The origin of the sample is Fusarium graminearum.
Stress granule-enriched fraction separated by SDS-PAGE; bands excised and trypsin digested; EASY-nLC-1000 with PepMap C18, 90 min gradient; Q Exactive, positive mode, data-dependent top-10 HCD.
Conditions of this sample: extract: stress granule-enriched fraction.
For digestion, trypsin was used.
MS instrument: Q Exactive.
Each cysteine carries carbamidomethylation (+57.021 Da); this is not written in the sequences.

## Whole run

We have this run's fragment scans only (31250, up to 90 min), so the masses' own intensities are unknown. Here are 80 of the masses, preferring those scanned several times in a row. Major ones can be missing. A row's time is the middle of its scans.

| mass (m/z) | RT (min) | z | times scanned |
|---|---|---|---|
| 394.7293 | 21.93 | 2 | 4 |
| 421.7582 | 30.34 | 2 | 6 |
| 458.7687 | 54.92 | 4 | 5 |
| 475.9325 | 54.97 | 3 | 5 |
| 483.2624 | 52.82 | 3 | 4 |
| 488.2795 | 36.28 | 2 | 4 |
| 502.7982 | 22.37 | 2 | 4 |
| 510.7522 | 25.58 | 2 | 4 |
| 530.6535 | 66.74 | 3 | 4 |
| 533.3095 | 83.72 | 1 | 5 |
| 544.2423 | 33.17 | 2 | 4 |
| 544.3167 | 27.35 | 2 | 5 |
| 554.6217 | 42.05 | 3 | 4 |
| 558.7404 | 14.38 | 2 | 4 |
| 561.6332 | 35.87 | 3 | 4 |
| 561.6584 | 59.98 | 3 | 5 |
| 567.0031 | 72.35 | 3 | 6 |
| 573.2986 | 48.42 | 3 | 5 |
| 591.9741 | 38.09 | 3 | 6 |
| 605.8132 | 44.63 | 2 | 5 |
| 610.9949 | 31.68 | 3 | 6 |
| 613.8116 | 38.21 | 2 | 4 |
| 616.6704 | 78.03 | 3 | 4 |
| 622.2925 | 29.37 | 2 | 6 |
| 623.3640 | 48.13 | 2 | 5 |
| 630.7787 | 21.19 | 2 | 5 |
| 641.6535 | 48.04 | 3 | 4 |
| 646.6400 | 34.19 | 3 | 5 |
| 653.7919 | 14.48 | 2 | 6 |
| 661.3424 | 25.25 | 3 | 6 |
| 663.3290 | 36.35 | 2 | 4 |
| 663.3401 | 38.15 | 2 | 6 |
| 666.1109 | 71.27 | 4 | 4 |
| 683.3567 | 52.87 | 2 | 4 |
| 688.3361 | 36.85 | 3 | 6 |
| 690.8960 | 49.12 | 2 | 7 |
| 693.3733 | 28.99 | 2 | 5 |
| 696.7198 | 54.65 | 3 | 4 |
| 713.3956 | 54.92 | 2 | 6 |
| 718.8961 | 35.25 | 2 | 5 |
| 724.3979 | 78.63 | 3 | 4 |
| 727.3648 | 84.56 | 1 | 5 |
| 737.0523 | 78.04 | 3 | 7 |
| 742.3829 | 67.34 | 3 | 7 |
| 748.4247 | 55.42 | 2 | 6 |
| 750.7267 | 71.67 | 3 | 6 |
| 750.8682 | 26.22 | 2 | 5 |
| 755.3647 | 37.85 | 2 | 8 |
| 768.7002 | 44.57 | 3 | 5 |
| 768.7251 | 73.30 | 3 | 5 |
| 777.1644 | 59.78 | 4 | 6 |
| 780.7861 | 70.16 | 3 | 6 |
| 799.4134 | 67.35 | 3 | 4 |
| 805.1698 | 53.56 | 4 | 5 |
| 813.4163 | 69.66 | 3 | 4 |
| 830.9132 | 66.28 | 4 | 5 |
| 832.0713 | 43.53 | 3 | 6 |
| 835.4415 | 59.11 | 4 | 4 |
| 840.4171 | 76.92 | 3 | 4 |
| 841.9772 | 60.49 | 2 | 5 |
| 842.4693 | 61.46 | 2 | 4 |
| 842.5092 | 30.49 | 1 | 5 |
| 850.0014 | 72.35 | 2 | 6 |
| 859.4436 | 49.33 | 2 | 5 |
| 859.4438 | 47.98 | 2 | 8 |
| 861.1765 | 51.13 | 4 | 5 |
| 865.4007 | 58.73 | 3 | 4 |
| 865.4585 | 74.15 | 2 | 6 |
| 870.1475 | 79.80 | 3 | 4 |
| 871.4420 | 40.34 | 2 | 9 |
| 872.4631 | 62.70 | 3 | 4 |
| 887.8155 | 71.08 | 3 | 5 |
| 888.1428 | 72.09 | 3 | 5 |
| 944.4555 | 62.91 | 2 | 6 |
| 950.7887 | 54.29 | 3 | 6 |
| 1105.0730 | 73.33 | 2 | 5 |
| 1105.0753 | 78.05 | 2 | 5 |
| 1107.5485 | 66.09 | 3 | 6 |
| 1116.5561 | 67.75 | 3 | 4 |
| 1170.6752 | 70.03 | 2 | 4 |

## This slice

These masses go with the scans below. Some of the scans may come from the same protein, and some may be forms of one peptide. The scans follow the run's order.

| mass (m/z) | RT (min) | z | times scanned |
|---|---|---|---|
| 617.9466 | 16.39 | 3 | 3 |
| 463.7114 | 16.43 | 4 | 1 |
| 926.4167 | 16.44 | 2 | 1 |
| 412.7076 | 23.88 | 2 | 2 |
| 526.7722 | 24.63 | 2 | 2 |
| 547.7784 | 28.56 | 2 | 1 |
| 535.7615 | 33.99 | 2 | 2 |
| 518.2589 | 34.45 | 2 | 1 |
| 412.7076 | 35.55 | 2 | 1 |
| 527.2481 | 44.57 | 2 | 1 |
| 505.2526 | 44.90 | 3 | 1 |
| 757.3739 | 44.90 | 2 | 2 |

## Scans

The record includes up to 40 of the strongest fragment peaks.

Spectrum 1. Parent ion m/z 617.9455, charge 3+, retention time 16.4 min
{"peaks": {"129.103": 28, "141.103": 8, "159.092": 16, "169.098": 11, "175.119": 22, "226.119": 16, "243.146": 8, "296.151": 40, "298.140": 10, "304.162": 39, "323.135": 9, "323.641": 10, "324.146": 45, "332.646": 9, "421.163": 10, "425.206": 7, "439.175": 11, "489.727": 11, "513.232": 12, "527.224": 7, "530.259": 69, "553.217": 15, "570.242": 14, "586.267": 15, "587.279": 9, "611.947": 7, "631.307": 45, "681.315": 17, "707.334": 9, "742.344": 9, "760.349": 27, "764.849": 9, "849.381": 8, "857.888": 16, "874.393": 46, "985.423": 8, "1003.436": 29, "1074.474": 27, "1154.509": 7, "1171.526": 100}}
Peptide call: HWDNKPAENETPEER [firm, 99%]
Source protein: Sterol 24-C-methyltransferase ERG6A (FG02783.1, I1RGC4, Gibberella zeae)
Interpreted peaks:
175.119 y1
304.162 y2
530.259 y4
631.307 y5
760.349 y6
874.393 y7
1003.436 y8
1074.474 y9
1171.526 y10
586.267 y10^2+
707.334 y12^2+
764.849 y13^2+
857.888 y14^2+
324.146 b2
439.175 b3
553.217 b4
681.315 b5
425.206 b7^2+
489.727 b8^2+
513.232 y4-NH3
742.344 y6-H2O
985.423 y8-H2O
1154.509 y10-NH3
849.381 y14-NH3^2+
421.163 b3-H2O
332.646 b5-NH3^2+
296.151 a2
611.947 precursor-H2O^3+
141.103 PA-CO internal
169.098 PA internal
243.146 NK internal
298.140 PAE internal
159.092 imm. W

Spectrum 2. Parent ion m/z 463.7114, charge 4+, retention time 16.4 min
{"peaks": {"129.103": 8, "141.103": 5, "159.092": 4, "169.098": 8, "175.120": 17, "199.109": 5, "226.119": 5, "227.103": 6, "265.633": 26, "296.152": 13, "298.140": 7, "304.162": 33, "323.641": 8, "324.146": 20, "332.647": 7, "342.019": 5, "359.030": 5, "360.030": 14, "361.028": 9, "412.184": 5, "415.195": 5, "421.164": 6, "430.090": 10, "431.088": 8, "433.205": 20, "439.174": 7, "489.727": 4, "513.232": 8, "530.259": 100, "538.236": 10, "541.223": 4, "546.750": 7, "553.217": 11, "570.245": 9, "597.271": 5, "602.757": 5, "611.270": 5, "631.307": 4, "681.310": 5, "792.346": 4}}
The same neutral mass as scan 1, in a different charge state and at about the same time. Shared peaks include that scan's b3, b4, b5, b8^2+, y1, y2, y4 and y5.
Peptide call: HWDNKPAENETPEER [firm, 99%]
Source protein: Sterol 24-C-methyltransferase ERG6A (FG02783.1, I1RGC4, Gibberella zeae)
Interpreted peaks:
175.120 y1
304.162 y2
433.205 y3
530.259 y4
265.633 y4^2+
631.307 y5
324.146 b2
439.174 b3
553.217 b4
681.310 b5
489.727 b8^2+
546.750 b9^2+
611.270 b10^2+
415.195 y3-H2O
513.232 y4-NH3
421.164 b3-H2O
332.647 b5-NH3^2+
538.236 b9-NH3^2+
602.757 b10-NH3^2+
296.152 a2
141.103 PA-CO internal
169.098 PA internal
199.109 TP internal
227.103 PE internal
298.140 PAE internal
412.184 PAEN internal
541.223 PAENE internal
159.092 imm. W

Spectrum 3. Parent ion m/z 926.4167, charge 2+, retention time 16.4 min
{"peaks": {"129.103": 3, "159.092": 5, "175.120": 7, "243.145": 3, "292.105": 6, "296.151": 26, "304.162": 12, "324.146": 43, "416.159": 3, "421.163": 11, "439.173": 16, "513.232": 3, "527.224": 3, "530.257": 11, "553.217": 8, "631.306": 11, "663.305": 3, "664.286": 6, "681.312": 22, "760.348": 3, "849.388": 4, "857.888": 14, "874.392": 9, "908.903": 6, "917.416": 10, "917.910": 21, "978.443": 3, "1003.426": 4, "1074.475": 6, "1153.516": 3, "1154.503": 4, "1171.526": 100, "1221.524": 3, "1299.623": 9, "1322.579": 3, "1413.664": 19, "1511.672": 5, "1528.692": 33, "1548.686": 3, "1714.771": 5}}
Same neutral mass as scan 2, at another charge and at about the same time. Recurring here: scan 2's b2, b3, b4, b5, y1, y2, y4 and y5.
Peptide call: HWDNKPAENETPEER [firm, 99%]
Source protein: Sterol 24-C-methyltransferase ERG6A (FG02783.1, I1RGC4, Gibberella zeae)
Interpreted peaks:
175.120 y1
304.162 y2
530.257 y4
631.306 y5
760.348 y6
874.392 y7
1003.426 y8
1074.475 y9
1171.526 y10
1299.623 y11
1413.664 y12
1528.692 y13
1714.771 y14
857.888 y14^2+
324.146 b2
439.173 b3
553.217 b4
681.312 b5
978.443 b8
1221.524 b10
1322.579 b11
1548.686 b13
513.232 y4-NH3
1153.516 y10-H2O
1154.503 y10-NH3
1511.672 y13-NH3
421.163 b3-H2O
663.305 b5-H2O
664.286 b5-NH3
296.151 a2
917.416 precursor-H2O^2+
917.910 precursor-NH3^2+
243.145 NK internal
416.159 WDN internal
159.092 imm. W

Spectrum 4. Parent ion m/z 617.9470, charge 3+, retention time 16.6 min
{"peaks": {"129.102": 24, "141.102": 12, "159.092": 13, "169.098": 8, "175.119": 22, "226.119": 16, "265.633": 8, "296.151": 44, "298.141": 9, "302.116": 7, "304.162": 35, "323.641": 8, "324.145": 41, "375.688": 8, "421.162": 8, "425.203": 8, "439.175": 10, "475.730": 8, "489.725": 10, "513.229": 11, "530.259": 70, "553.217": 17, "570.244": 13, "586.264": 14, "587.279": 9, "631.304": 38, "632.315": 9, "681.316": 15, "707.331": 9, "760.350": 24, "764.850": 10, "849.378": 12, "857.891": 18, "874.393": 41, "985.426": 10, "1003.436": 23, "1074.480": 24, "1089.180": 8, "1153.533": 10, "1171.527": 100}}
Same neutral mass as scan 3, in a different charge state and at about the same time. Shared peaks include that scan's y4, y5, y6, y7, y8, y9, y10 and y14^2+.
Peptide call: HWDNKPAENETPEER [firm, 99%]
Source protein: Sterol 24-C-methyltransferase ERG6A (FG02783.1, I1RGC4, Gibberella zeae)
Interpreted peaks:
175.119 y1
304.162 y2
530.259 y4
265.633 y4^2+
631.304 y5
760.350 y6
874.393 y7
1003.436 y8
1074.480 y9
1171.527 y10
586.264 y10^2+
707.331 y12^2+
764.850 y13^2+
857.891 y14^2+
324.145 b2
439.175 b3
553.217 b4
681.316 b5
425.203 b7^2+
489.725 b8^2+
513.229 y4-NH3
985.426 y8-H2O
849.378 y14-NH3^2+
421.162 b3-H2O
296.151 a2
141.102 PA-CO internal
169.098 PA internal
298.141 PAE internal
302.116 WD internal
159.092 imm. W

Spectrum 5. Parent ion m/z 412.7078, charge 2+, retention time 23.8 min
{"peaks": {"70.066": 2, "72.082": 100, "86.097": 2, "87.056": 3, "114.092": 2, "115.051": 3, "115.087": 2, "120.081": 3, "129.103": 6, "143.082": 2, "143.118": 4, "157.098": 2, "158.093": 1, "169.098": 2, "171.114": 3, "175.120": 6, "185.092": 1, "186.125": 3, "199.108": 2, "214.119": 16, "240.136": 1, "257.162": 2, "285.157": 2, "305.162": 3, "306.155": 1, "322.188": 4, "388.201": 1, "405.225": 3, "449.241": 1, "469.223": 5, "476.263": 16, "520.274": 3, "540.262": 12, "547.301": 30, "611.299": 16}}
Peptide call: GGVAAM[+15.9949]FR [firm, 99%]
Source protein: Sterol 24-C-methyltransferase ERG6A (FG02783.1, I1RGC4, Gibberella zeae)
Interpreted peaks:
175.120 y1
322.188 y2
469.223 y3
540.262 y4
611.299 y5
306.155 y5^2+
115.051 b2
214.119 b3
285.157 b4
158.093 y1-NH3
305.162 y2-NH3
405.225 y3-CH4SO
476.263 y4-CH4SO
547.301 y5-CH4SO
87.056 a2
186.125 a3
257.162 a4
115.087 AA-CO internal
129.103 GV-CO internal
143.082 AA internal
143.118 VA-CO internal
157.098 GV internal
171.114 VA internal
72.082 imm. V
120.081 imm. F

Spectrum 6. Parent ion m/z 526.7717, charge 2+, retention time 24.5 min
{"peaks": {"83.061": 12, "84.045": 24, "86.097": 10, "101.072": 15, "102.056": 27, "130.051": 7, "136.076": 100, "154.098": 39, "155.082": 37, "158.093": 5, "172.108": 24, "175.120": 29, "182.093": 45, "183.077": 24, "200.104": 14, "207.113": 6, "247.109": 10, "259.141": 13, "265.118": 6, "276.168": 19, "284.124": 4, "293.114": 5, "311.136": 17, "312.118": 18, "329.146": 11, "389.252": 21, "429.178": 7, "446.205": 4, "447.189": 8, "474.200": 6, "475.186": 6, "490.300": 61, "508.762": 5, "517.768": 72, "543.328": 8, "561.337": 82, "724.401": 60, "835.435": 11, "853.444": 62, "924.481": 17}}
Peptide call: QAEYATLTR [firm, 99%]
Source protein: Sterol 24-C-methyltransferase ERG6A (FG02783.1, I1RGC4, Gibberella zeae)
Interpreted peaks:
175.120 y1
276.168 y2
389.252 y3
490.300 y4
561.337 y5
724.401 y6
853.444 y7
924.481 y8
200.104 b2
329.146 b3
158.093 y1-NH3
259.141 y2-NH3
543.328 y5-H2O
835.435 y7-H2O
182.093 b2-H2O
183.077 b2-NH3
311.136 b3-H2O
312.118 b3-NH3
474.200 b4-H2O
475.186 b4-NH3
101.072 a1
172.108 a2
517.768 precursor-H2O^2+
265.118 EY-CO internal
293.114 EY internal
84.045 imm. E-H2O
86.097 imm. L/I
102.056 imm. E
136.076 imm. Y

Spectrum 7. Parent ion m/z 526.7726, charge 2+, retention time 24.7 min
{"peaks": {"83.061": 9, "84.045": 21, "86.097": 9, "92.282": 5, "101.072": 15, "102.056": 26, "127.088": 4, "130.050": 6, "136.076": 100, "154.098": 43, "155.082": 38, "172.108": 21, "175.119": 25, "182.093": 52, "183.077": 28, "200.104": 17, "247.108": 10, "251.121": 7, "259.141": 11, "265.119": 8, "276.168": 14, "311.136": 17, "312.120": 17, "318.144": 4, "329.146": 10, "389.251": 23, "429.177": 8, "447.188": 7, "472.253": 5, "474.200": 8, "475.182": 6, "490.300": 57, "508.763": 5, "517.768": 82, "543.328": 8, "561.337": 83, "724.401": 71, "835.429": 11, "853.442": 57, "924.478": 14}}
The same precursor as scan 6 and at about the same time. Shared peaks include scan 6's y1, y2, y3, y4, y5, y6, y7 and y8.
Peptide call: QAEYATLTR [firm, 99%]
Source protein: Sterol 24-C-methyltransferase ERG6A (FG02783.1, I1RGC4, Gibberella zeae)
Interpreted peaks:
175.119 y1
276.168 y2
389.251 y3
490.300 y4
561.337 y5
724.401 y6
853.442 y7
924.478 y8
200.104 b2
329.146 b3
259.141 y2-NH3
543.328 y5-H2O
835.429 y7-H2O
182.093 b2-H2O
183.077 b2-NH3
311.136 b3-H2O
312.120 b3-NH3
474.200 b4-H2O
475.182 b4-NH3
101.072 a1
172.108 a2
517.768 precursor-H2O^2+
84.045 imm. E-H2O
86.097 imm. L/I
102.056 imm. E
136.076 imm. Y

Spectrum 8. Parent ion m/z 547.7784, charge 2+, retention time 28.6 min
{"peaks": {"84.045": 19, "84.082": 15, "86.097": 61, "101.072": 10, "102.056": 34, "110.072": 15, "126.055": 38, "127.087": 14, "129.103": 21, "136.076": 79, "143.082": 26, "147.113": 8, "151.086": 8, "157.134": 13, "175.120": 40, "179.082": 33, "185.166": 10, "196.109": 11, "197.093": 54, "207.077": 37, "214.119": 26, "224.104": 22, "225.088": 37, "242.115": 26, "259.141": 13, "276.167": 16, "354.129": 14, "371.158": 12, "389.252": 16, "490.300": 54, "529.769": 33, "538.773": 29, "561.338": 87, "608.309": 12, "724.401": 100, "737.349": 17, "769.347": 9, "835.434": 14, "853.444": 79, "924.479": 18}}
Compared with scan 7, the neutral mass is about 42.01 Da heavier. Shared peaks include scan 7's y1, y2, y3, y4, y5, y6, y7 and y8. Moved by the same mass: scan 7's b2 to 242.115, b3 to 371.158.
Peptide call: [+42.0106]-QAEYATLTR [fair, 75%]
Source protein: Sterol 24-C-methyltransferase ERG6A (FG02783.1, I1RGC4, Gibberella zeae), if the peptide is right
Interpreted peaks:
175.120 y1
276.167 y2
389.252 y3
490.300 y4
561.338 y5
724.401 y6
853.444 y7
924.479 y8
242.115 b2
371.158 b3
259.141 y2-NH3
835.434 y7-H2O
224.104 b2-H2O
225.088 b2-NH3
354.129 b3-NH3
143.082 a1
214.119 a2
538.773 precursor-H2O^2+
84.045 imm. E-H2O
86.097 imm. L/I
101.072 imm. Q
102.056 imm. E
136.076 imm. Y

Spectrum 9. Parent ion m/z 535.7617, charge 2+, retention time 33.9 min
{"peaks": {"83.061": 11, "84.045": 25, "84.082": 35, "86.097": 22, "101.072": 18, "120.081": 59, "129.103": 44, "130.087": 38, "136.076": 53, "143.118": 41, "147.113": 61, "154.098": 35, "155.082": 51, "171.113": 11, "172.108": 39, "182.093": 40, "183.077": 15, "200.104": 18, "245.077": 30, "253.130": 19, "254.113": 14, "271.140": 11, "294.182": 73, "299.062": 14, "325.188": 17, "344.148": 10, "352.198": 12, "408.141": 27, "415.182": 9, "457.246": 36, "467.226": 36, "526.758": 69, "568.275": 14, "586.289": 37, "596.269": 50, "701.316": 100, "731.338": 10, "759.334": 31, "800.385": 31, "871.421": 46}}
Peptide call: QAAVDEYFK [firm, 99%]
Source protein: Sterol 24-C-methyltransferase ERG6A (FG02783.1, I1RGC4, Gibberella zeae)
Interpreted peaks:
147.113 y1
294.182 y2
457.246 y3
586.289 y4
701.316 y5
800.385 y6
871.421 y7
200.104 b2
271.140 b3
129.103 y1-H2O
130.087 y1-NH3
568.275 y4-H2O
182.093 b2-H2O
183.077 b2-NH3
253.130 b3-H2O
254.113 b3-NH3
352.198 b4-H2O
467.226 b5-H2O
596.269 b6-H2O
759.334 b7-H2O
101.072 a1
172.108 a2
526.758 precursor-H2O^2+
143.118 AV-CO internal
171.113 AV internal
245.077 DE internal
344.148 VDE internal
408.141 DEY internal
415.182 AVDE internal
84.045 imm. E-H2O
84.082 imm. K-NH3
120.081 imm. F
136.076 imm. Y

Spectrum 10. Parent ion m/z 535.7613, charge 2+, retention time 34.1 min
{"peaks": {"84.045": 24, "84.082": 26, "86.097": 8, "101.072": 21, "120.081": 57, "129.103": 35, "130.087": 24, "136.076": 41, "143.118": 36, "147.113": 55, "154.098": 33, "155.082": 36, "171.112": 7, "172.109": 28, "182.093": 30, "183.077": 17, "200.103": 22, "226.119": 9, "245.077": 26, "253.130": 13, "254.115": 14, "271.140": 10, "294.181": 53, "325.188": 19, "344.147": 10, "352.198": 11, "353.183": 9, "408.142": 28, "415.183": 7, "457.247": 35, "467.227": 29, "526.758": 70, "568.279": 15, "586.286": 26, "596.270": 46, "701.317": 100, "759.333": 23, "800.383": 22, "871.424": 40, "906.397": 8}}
The same precursor as scan 9 and at about the same time. The peaks in common include scan 9's b3, y1, y2, y3, y4, y5, y6 and y7.
Peptide call: QAAVDEYFK [firm, 99%]
Source protein: Sterol 24-C-methyltransferase ERG6A (FG02783.1, I1RGC4, Gibberella zeae)
Interpreted peaks:
147.113 y1
294.181 y2
457.247 y3
586.286 y4
701.317 y5
800.383 y6
871.424 y7
200.103 b2
271.140 b3
129.103 y1-H2O
130.087 y1-NH3
568.279 y4-H2O
182.093 b2-H2O
183.077 b2-NH3
253.130 b3-H2O
254.115 b3-NH3
352.198 b4-H2O
353.183 b4-NH3
467.227 b5-H2O
596.270 b6-H2O
759.333 b7-H2O
906.397 b8-H2O
101.072 a1
172.109 a2
526.758 precursor-H2O^2+
143.118 AV-CO internal
171.112 AV internal
245.077 DE internal
344.147 VDE internal
408.142 DEY internal
415.183 AVDE internal
84.045 imm. E-H2O
84.082 imm. K-NH3
120.081 imm. F
136.076 imm. Y

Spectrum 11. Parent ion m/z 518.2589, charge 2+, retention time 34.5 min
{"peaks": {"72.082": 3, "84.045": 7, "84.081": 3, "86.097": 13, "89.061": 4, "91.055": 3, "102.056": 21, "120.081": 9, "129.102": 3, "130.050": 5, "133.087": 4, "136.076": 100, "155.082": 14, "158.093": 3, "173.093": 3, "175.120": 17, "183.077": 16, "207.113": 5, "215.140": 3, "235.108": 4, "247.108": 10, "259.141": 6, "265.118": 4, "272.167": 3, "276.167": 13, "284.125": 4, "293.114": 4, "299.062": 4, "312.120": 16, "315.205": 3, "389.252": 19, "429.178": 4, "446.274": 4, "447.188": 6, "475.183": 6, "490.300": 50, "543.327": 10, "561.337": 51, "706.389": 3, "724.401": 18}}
Relative to scan 6, the neutral mass is about 17.03 Da lighter. The peaks in common include scan 6's y1, y2, y3, y4, y5 and y6. Moved by the same mass: scan 6's b2 to 183.077, b3 to 312.120.
Peptide call: [-17.0265]-QAEYATLTR [firm, 99%]
Source protein: Sterol 24-C-methyltransferase ERG6A (FG02783.1, I1RGC4, Gibberella zeae)
Interpreted peaks:
175.120 y1
276.167 y2
389.252 y3
490.300 y4
561.337 y5
724.401 y6
183.077 b2
312.120 b3
475.183 b4
158.093 y1-NH3
259.141 y2-NH3
543.327 y5-H2O
272.167 y5-H2O^2+
706.389 y6-H2O
84.045 a1
155.082 a2
284.125 a3
447.188 a4
173.093 AT internal
207.113 YA-CO internal
215.140 TL internal
235.108 YA internal
265.118 EY-CO internal
293.114 EY internal
86.097 imm. L/I
102.056 imm. E
136.076 imm. Y

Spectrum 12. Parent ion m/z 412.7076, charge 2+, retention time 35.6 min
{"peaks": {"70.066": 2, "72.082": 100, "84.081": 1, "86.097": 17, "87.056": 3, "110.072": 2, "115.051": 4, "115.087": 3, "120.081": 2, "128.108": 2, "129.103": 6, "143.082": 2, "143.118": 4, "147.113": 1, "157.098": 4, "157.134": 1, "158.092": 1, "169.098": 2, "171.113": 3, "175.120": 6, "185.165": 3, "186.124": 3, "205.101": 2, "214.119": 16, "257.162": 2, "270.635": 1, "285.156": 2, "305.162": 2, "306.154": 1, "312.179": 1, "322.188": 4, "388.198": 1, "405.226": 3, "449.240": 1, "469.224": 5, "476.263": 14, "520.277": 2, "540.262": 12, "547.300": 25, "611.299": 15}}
The same precursor as scan 5, but 12 min later. Shared peaks include scan 5's b3, b4, y1, y2, y3, y4, y5 and y5^2+.
Peptide call: GGVAAM[+15.9949]FR [firm, 99%]
Source protein: Sterol 24-C-methyltransferase ERG6A (FG02783.1, I1RGC4, Gibberella zeae)
Interpreted peaks:
175.120 y1
322.188 y2
469.224 y3
540.262 y4
270.635 y4^2+
611.299 y5
306.154 y5^2+
115.051 b2
214.119 b3
285.156 b4
158.092 y1-NH3
305.162 y2-NH3
405.226 y3-CH4SO
476.263 y4-CH4SO
547.300 y5-CH4SO
87.056 a2
186.124 a3
257.162 a4
115.087 AA-CO internal
129.103 GV-CO internal
143.082 AA internal
143.118 VA-CO internal
157.098 GV internal
171.113 VA internal
72.082 imm. V
120.081 imm. F

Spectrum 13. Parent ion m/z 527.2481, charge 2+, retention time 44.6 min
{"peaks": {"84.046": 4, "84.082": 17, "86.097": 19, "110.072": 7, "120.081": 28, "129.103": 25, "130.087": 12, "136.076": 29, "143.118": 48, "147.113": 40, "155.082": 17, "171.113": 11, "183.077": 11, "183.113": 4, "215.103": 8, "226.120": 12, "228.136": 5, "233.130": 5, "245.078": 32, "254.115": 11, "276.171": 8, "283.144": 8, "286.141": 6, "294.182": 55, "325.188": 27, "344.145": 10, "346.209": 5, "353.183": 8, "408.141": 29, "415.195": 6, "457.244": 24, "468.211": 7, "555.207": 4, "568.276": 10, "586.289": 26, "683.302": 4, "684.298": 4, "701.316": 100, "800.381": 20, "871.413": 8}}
Against scan 10, the neutral mass is about 17.03 Da lighter. Recurring here: scan 10's y1, y2, y3, y4, y5 and y6. Moved by the same mass: that scan's b2 to 183.077, b3 to 254.115.
Peptide call: [-17.0265]-QAAVDEYFK [firm, 99%]
Source protein: Sterol 24-C-methyltransferase ERG6A (FG02783.1, I1RGC4, Gibberella zeae)
Interpreted peaks:
147.113 y1
294.182 y2
457.244 y3
586.289 y4
701.316 y5
800.381 y6
183.077 b2
254.115 b3
353.183 b4
468.211 b5
129.103 y1-H2O
130.087 y1-NH3
276.171 y2-H2O
568.276 y4-H2O
683.302 y5-H2O
84.046 a1
155.082 a2
226.120 a3
325.188 a4
143.118 AV-CO internal
171.113 AV internal
215.103 VD internal
245.078 DE internal
286.141 AVD internal
344.145 VDE internal
408.141 DEY internal
555.207 DEYF internal
84.082 imm. K-NH3
120.081 imm. F
136.076 imm. Y

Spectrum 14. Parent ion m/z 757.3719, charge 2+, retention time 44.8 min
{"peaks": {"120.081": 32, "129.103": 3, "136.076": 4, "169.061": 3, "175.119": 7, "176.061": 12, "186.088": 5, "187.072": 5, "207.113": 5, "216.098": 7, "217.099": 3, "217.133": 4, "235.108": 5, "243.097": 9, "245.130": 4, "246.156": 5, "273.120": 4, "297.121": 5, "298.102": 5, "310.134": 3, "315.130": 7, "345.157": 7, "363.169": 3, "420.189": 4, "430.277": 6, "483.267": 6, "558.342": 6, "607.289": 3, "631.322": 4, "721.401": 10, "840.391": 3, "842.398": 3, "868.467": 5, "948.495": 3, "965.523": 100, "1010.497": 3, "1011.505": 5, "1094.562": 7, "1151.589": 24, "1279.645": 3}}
Peptide call: FSQGEPFYQAIAR [firm, 99%]
Source protein: Sterol 24-C-methyltransferase ERG6A (FG02783.1, I1RGC4, Gibberella zeae)
Interpreted peaks:
175.119 y1
246.156 y2
430.277 y4
558.342 y5
721.401 y6
868.467 y7
965.523 y8
483.267 y8^2+
1094.562 y9
1151.589 y10
1279.645 y11
235.108 b2
363.169 b3
420.189 b4
948.495 y8-NH3
631.322 y11-H2O^2+
217.099 b2-H2O
345.157 b3-H2O
207.113 a2
169.061 GE-H2O internal
186.088 QG internal
187.072 GE internal
216.098 SQ internal
217.133 PF-CO internal
245.130 PF internal
273.120 SQG internal
297.121 QGE-H2O internal
315.130 QGE internal
607.289 PFYQA internal
120.081 imm. F
136.076 imm. Y

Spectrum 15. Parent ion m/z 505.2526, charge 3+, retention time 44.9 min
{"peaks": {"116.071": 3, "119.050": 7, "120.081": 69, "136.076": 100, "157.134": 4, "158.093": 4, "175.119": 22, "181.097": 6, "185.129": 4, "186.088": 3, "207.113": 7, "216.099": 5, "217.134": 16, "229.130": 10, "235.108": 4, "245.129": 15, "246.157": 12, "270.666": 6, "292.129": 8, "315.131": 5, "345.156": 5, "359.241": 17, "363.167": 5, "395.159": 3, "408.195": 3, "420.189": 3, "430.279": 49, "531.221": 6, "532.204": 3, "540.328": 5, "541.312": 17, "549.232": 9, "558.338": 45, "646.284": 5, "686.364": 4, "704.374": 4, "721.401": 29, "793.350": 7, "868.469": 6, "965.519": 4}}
The same neutral mass as scan 14, in a different charge state and at about the same time. The peaks in common include that scan's b4, y1, y2, y4, y5, y6, y7 and y8.
Peptide call: FSQGEPFYQAIAR [firm, 99%]
Source protein: Sterol 24-C-methyltransferase ERG6A (FG02783.1, I1RGC4, Gibberella zeae)
Interpreted peaks:
175.119 y1
246.157 y2
359.241 y3
430.279 y4
558.338 y5
721.401 y6
868.469 y7
965.519 y8
235.108 b2
363.167 b3
420.189 b4
549.232 b5
646.284 b6
793.350 b7
158.093 y1-NH3
229.130 y2-NH3
541.312 y5-NH3
704.374 y6-NH3
345.156 b3-H2O
531.221 b5-H2O
532.204 b5-NH3
207.113 a2
157.134 AI-CO internal
185.129 AI internal
186.088 QG internal
216.099 SQ internal
217.134 PF-CO internal
245.129 PF internal
292.129 YQ internal
315.131 QGE internal
408.195 PFY internal
120.081 imm. F
136.076 imm. Y

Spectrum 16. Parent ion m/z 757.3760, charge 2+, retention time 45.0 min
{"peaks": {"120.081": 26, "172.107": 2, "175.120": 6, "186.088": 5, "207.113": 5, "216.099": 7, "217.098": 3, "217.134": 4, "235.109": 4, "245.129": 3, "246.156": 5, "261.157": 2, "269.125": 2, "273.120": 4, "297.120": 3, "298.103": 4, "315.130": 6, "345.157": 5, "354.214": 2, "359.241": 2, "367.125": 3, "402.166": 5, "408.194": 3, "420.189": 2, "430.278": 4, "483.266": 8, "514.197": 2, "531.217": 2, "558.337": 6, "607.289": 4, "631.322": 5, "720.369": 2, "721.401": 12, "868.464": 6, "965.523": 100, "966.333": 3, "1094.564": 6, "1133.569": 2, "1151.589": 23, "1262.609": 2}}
Same neutral mass as scan 15, in a different charge state and at about the same time. Recurring here: that scan's y1, y2, y3, y4, y5, y6, y7 and y8.
Peptide call: FSQGEPFYQAIAR [firm, 99%]
Source protein: Sterol 24-C-methyltransferase ERG6A (FG02783.1, I1RGC4, Gibberella zeae)
Interpreted peaks:
175.120 y1
246.156 y2
359.241 y3
430.278 y4
558.337 y5
721.401 y6
868.464 y7
965.523 y8
483.266 y8^2+
1094.564 y9
1151.589 y10
235.109 b2
420.189 b4
1133.569 y10-H2O
1262.609 y11-NH3
631.322 y11-H2O^2+
217.098 b2-H2O
345.157 b3-H2O
531.217 b5-H2O
207.113 a2
186.088 QG internal
216.099 SQ internal
217.134 PF-CO internal
245.129 PF internal
273.120 SQG internal
297.120 QGE-H2O internal
315.130 QGE internal
402.166 SQGE internal
408.194 PFY internal
607.289 PFYQA internal
720.369 PFYQAI internal
120.081 imm. F

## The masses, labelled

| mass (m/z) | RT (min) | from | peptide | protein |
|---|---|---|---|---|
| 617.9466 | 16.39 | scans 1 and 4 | HWDNKPAENETPEER | FG02783.1 |
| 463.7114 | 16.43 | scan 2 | HWDNKPAENETPEER | FG02783.1 |
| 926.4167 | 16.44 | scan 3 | HWDNKPAENETPEER | FG02783.1 |
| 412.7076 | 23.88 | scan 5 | GGVAAM[+15.9949]FR | FG02783.1 |
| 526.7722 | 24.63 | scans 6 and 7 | QAEYATLTR | FG02783.1 |
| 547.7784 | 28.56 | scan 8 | [+42.0106]-QAEYATLTR (uncertain) | FG02783.1, if the peptide is right |
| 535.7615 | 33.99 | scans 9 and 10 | QAAVDEYFK | FG02783.1 |
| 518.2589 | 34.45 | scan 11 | [-17.0265]-QAEYATLTR | FG02783.1 |
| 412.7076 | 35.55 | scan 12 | GGVAAM[+15.9949]FR | FG02783.1 |
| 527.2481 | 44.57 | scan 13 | [-17.0265]-QAAVDEYFK | FG02783.1 |
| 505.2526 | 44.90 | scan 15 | FSQGEPFYQAIAR | FG02783.1 |
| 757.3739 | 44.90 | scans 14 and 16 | FSQGEPFYQAIAR | FG02783.1 |

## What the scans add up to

- Scans 1, 2, 3, 4, 5, 6, 7, 9, 10, 11, 12, 13, 14, 15 and 16: 5 peptides of Sterol 24-C-methyltransferase ERG6A (FG02783.1, I1RGC4, Gibberella zeae). These scans cover residues 33-40, 47-70, 74-82 and 105-117 of its 381 residues. Scan 8 may belong here too.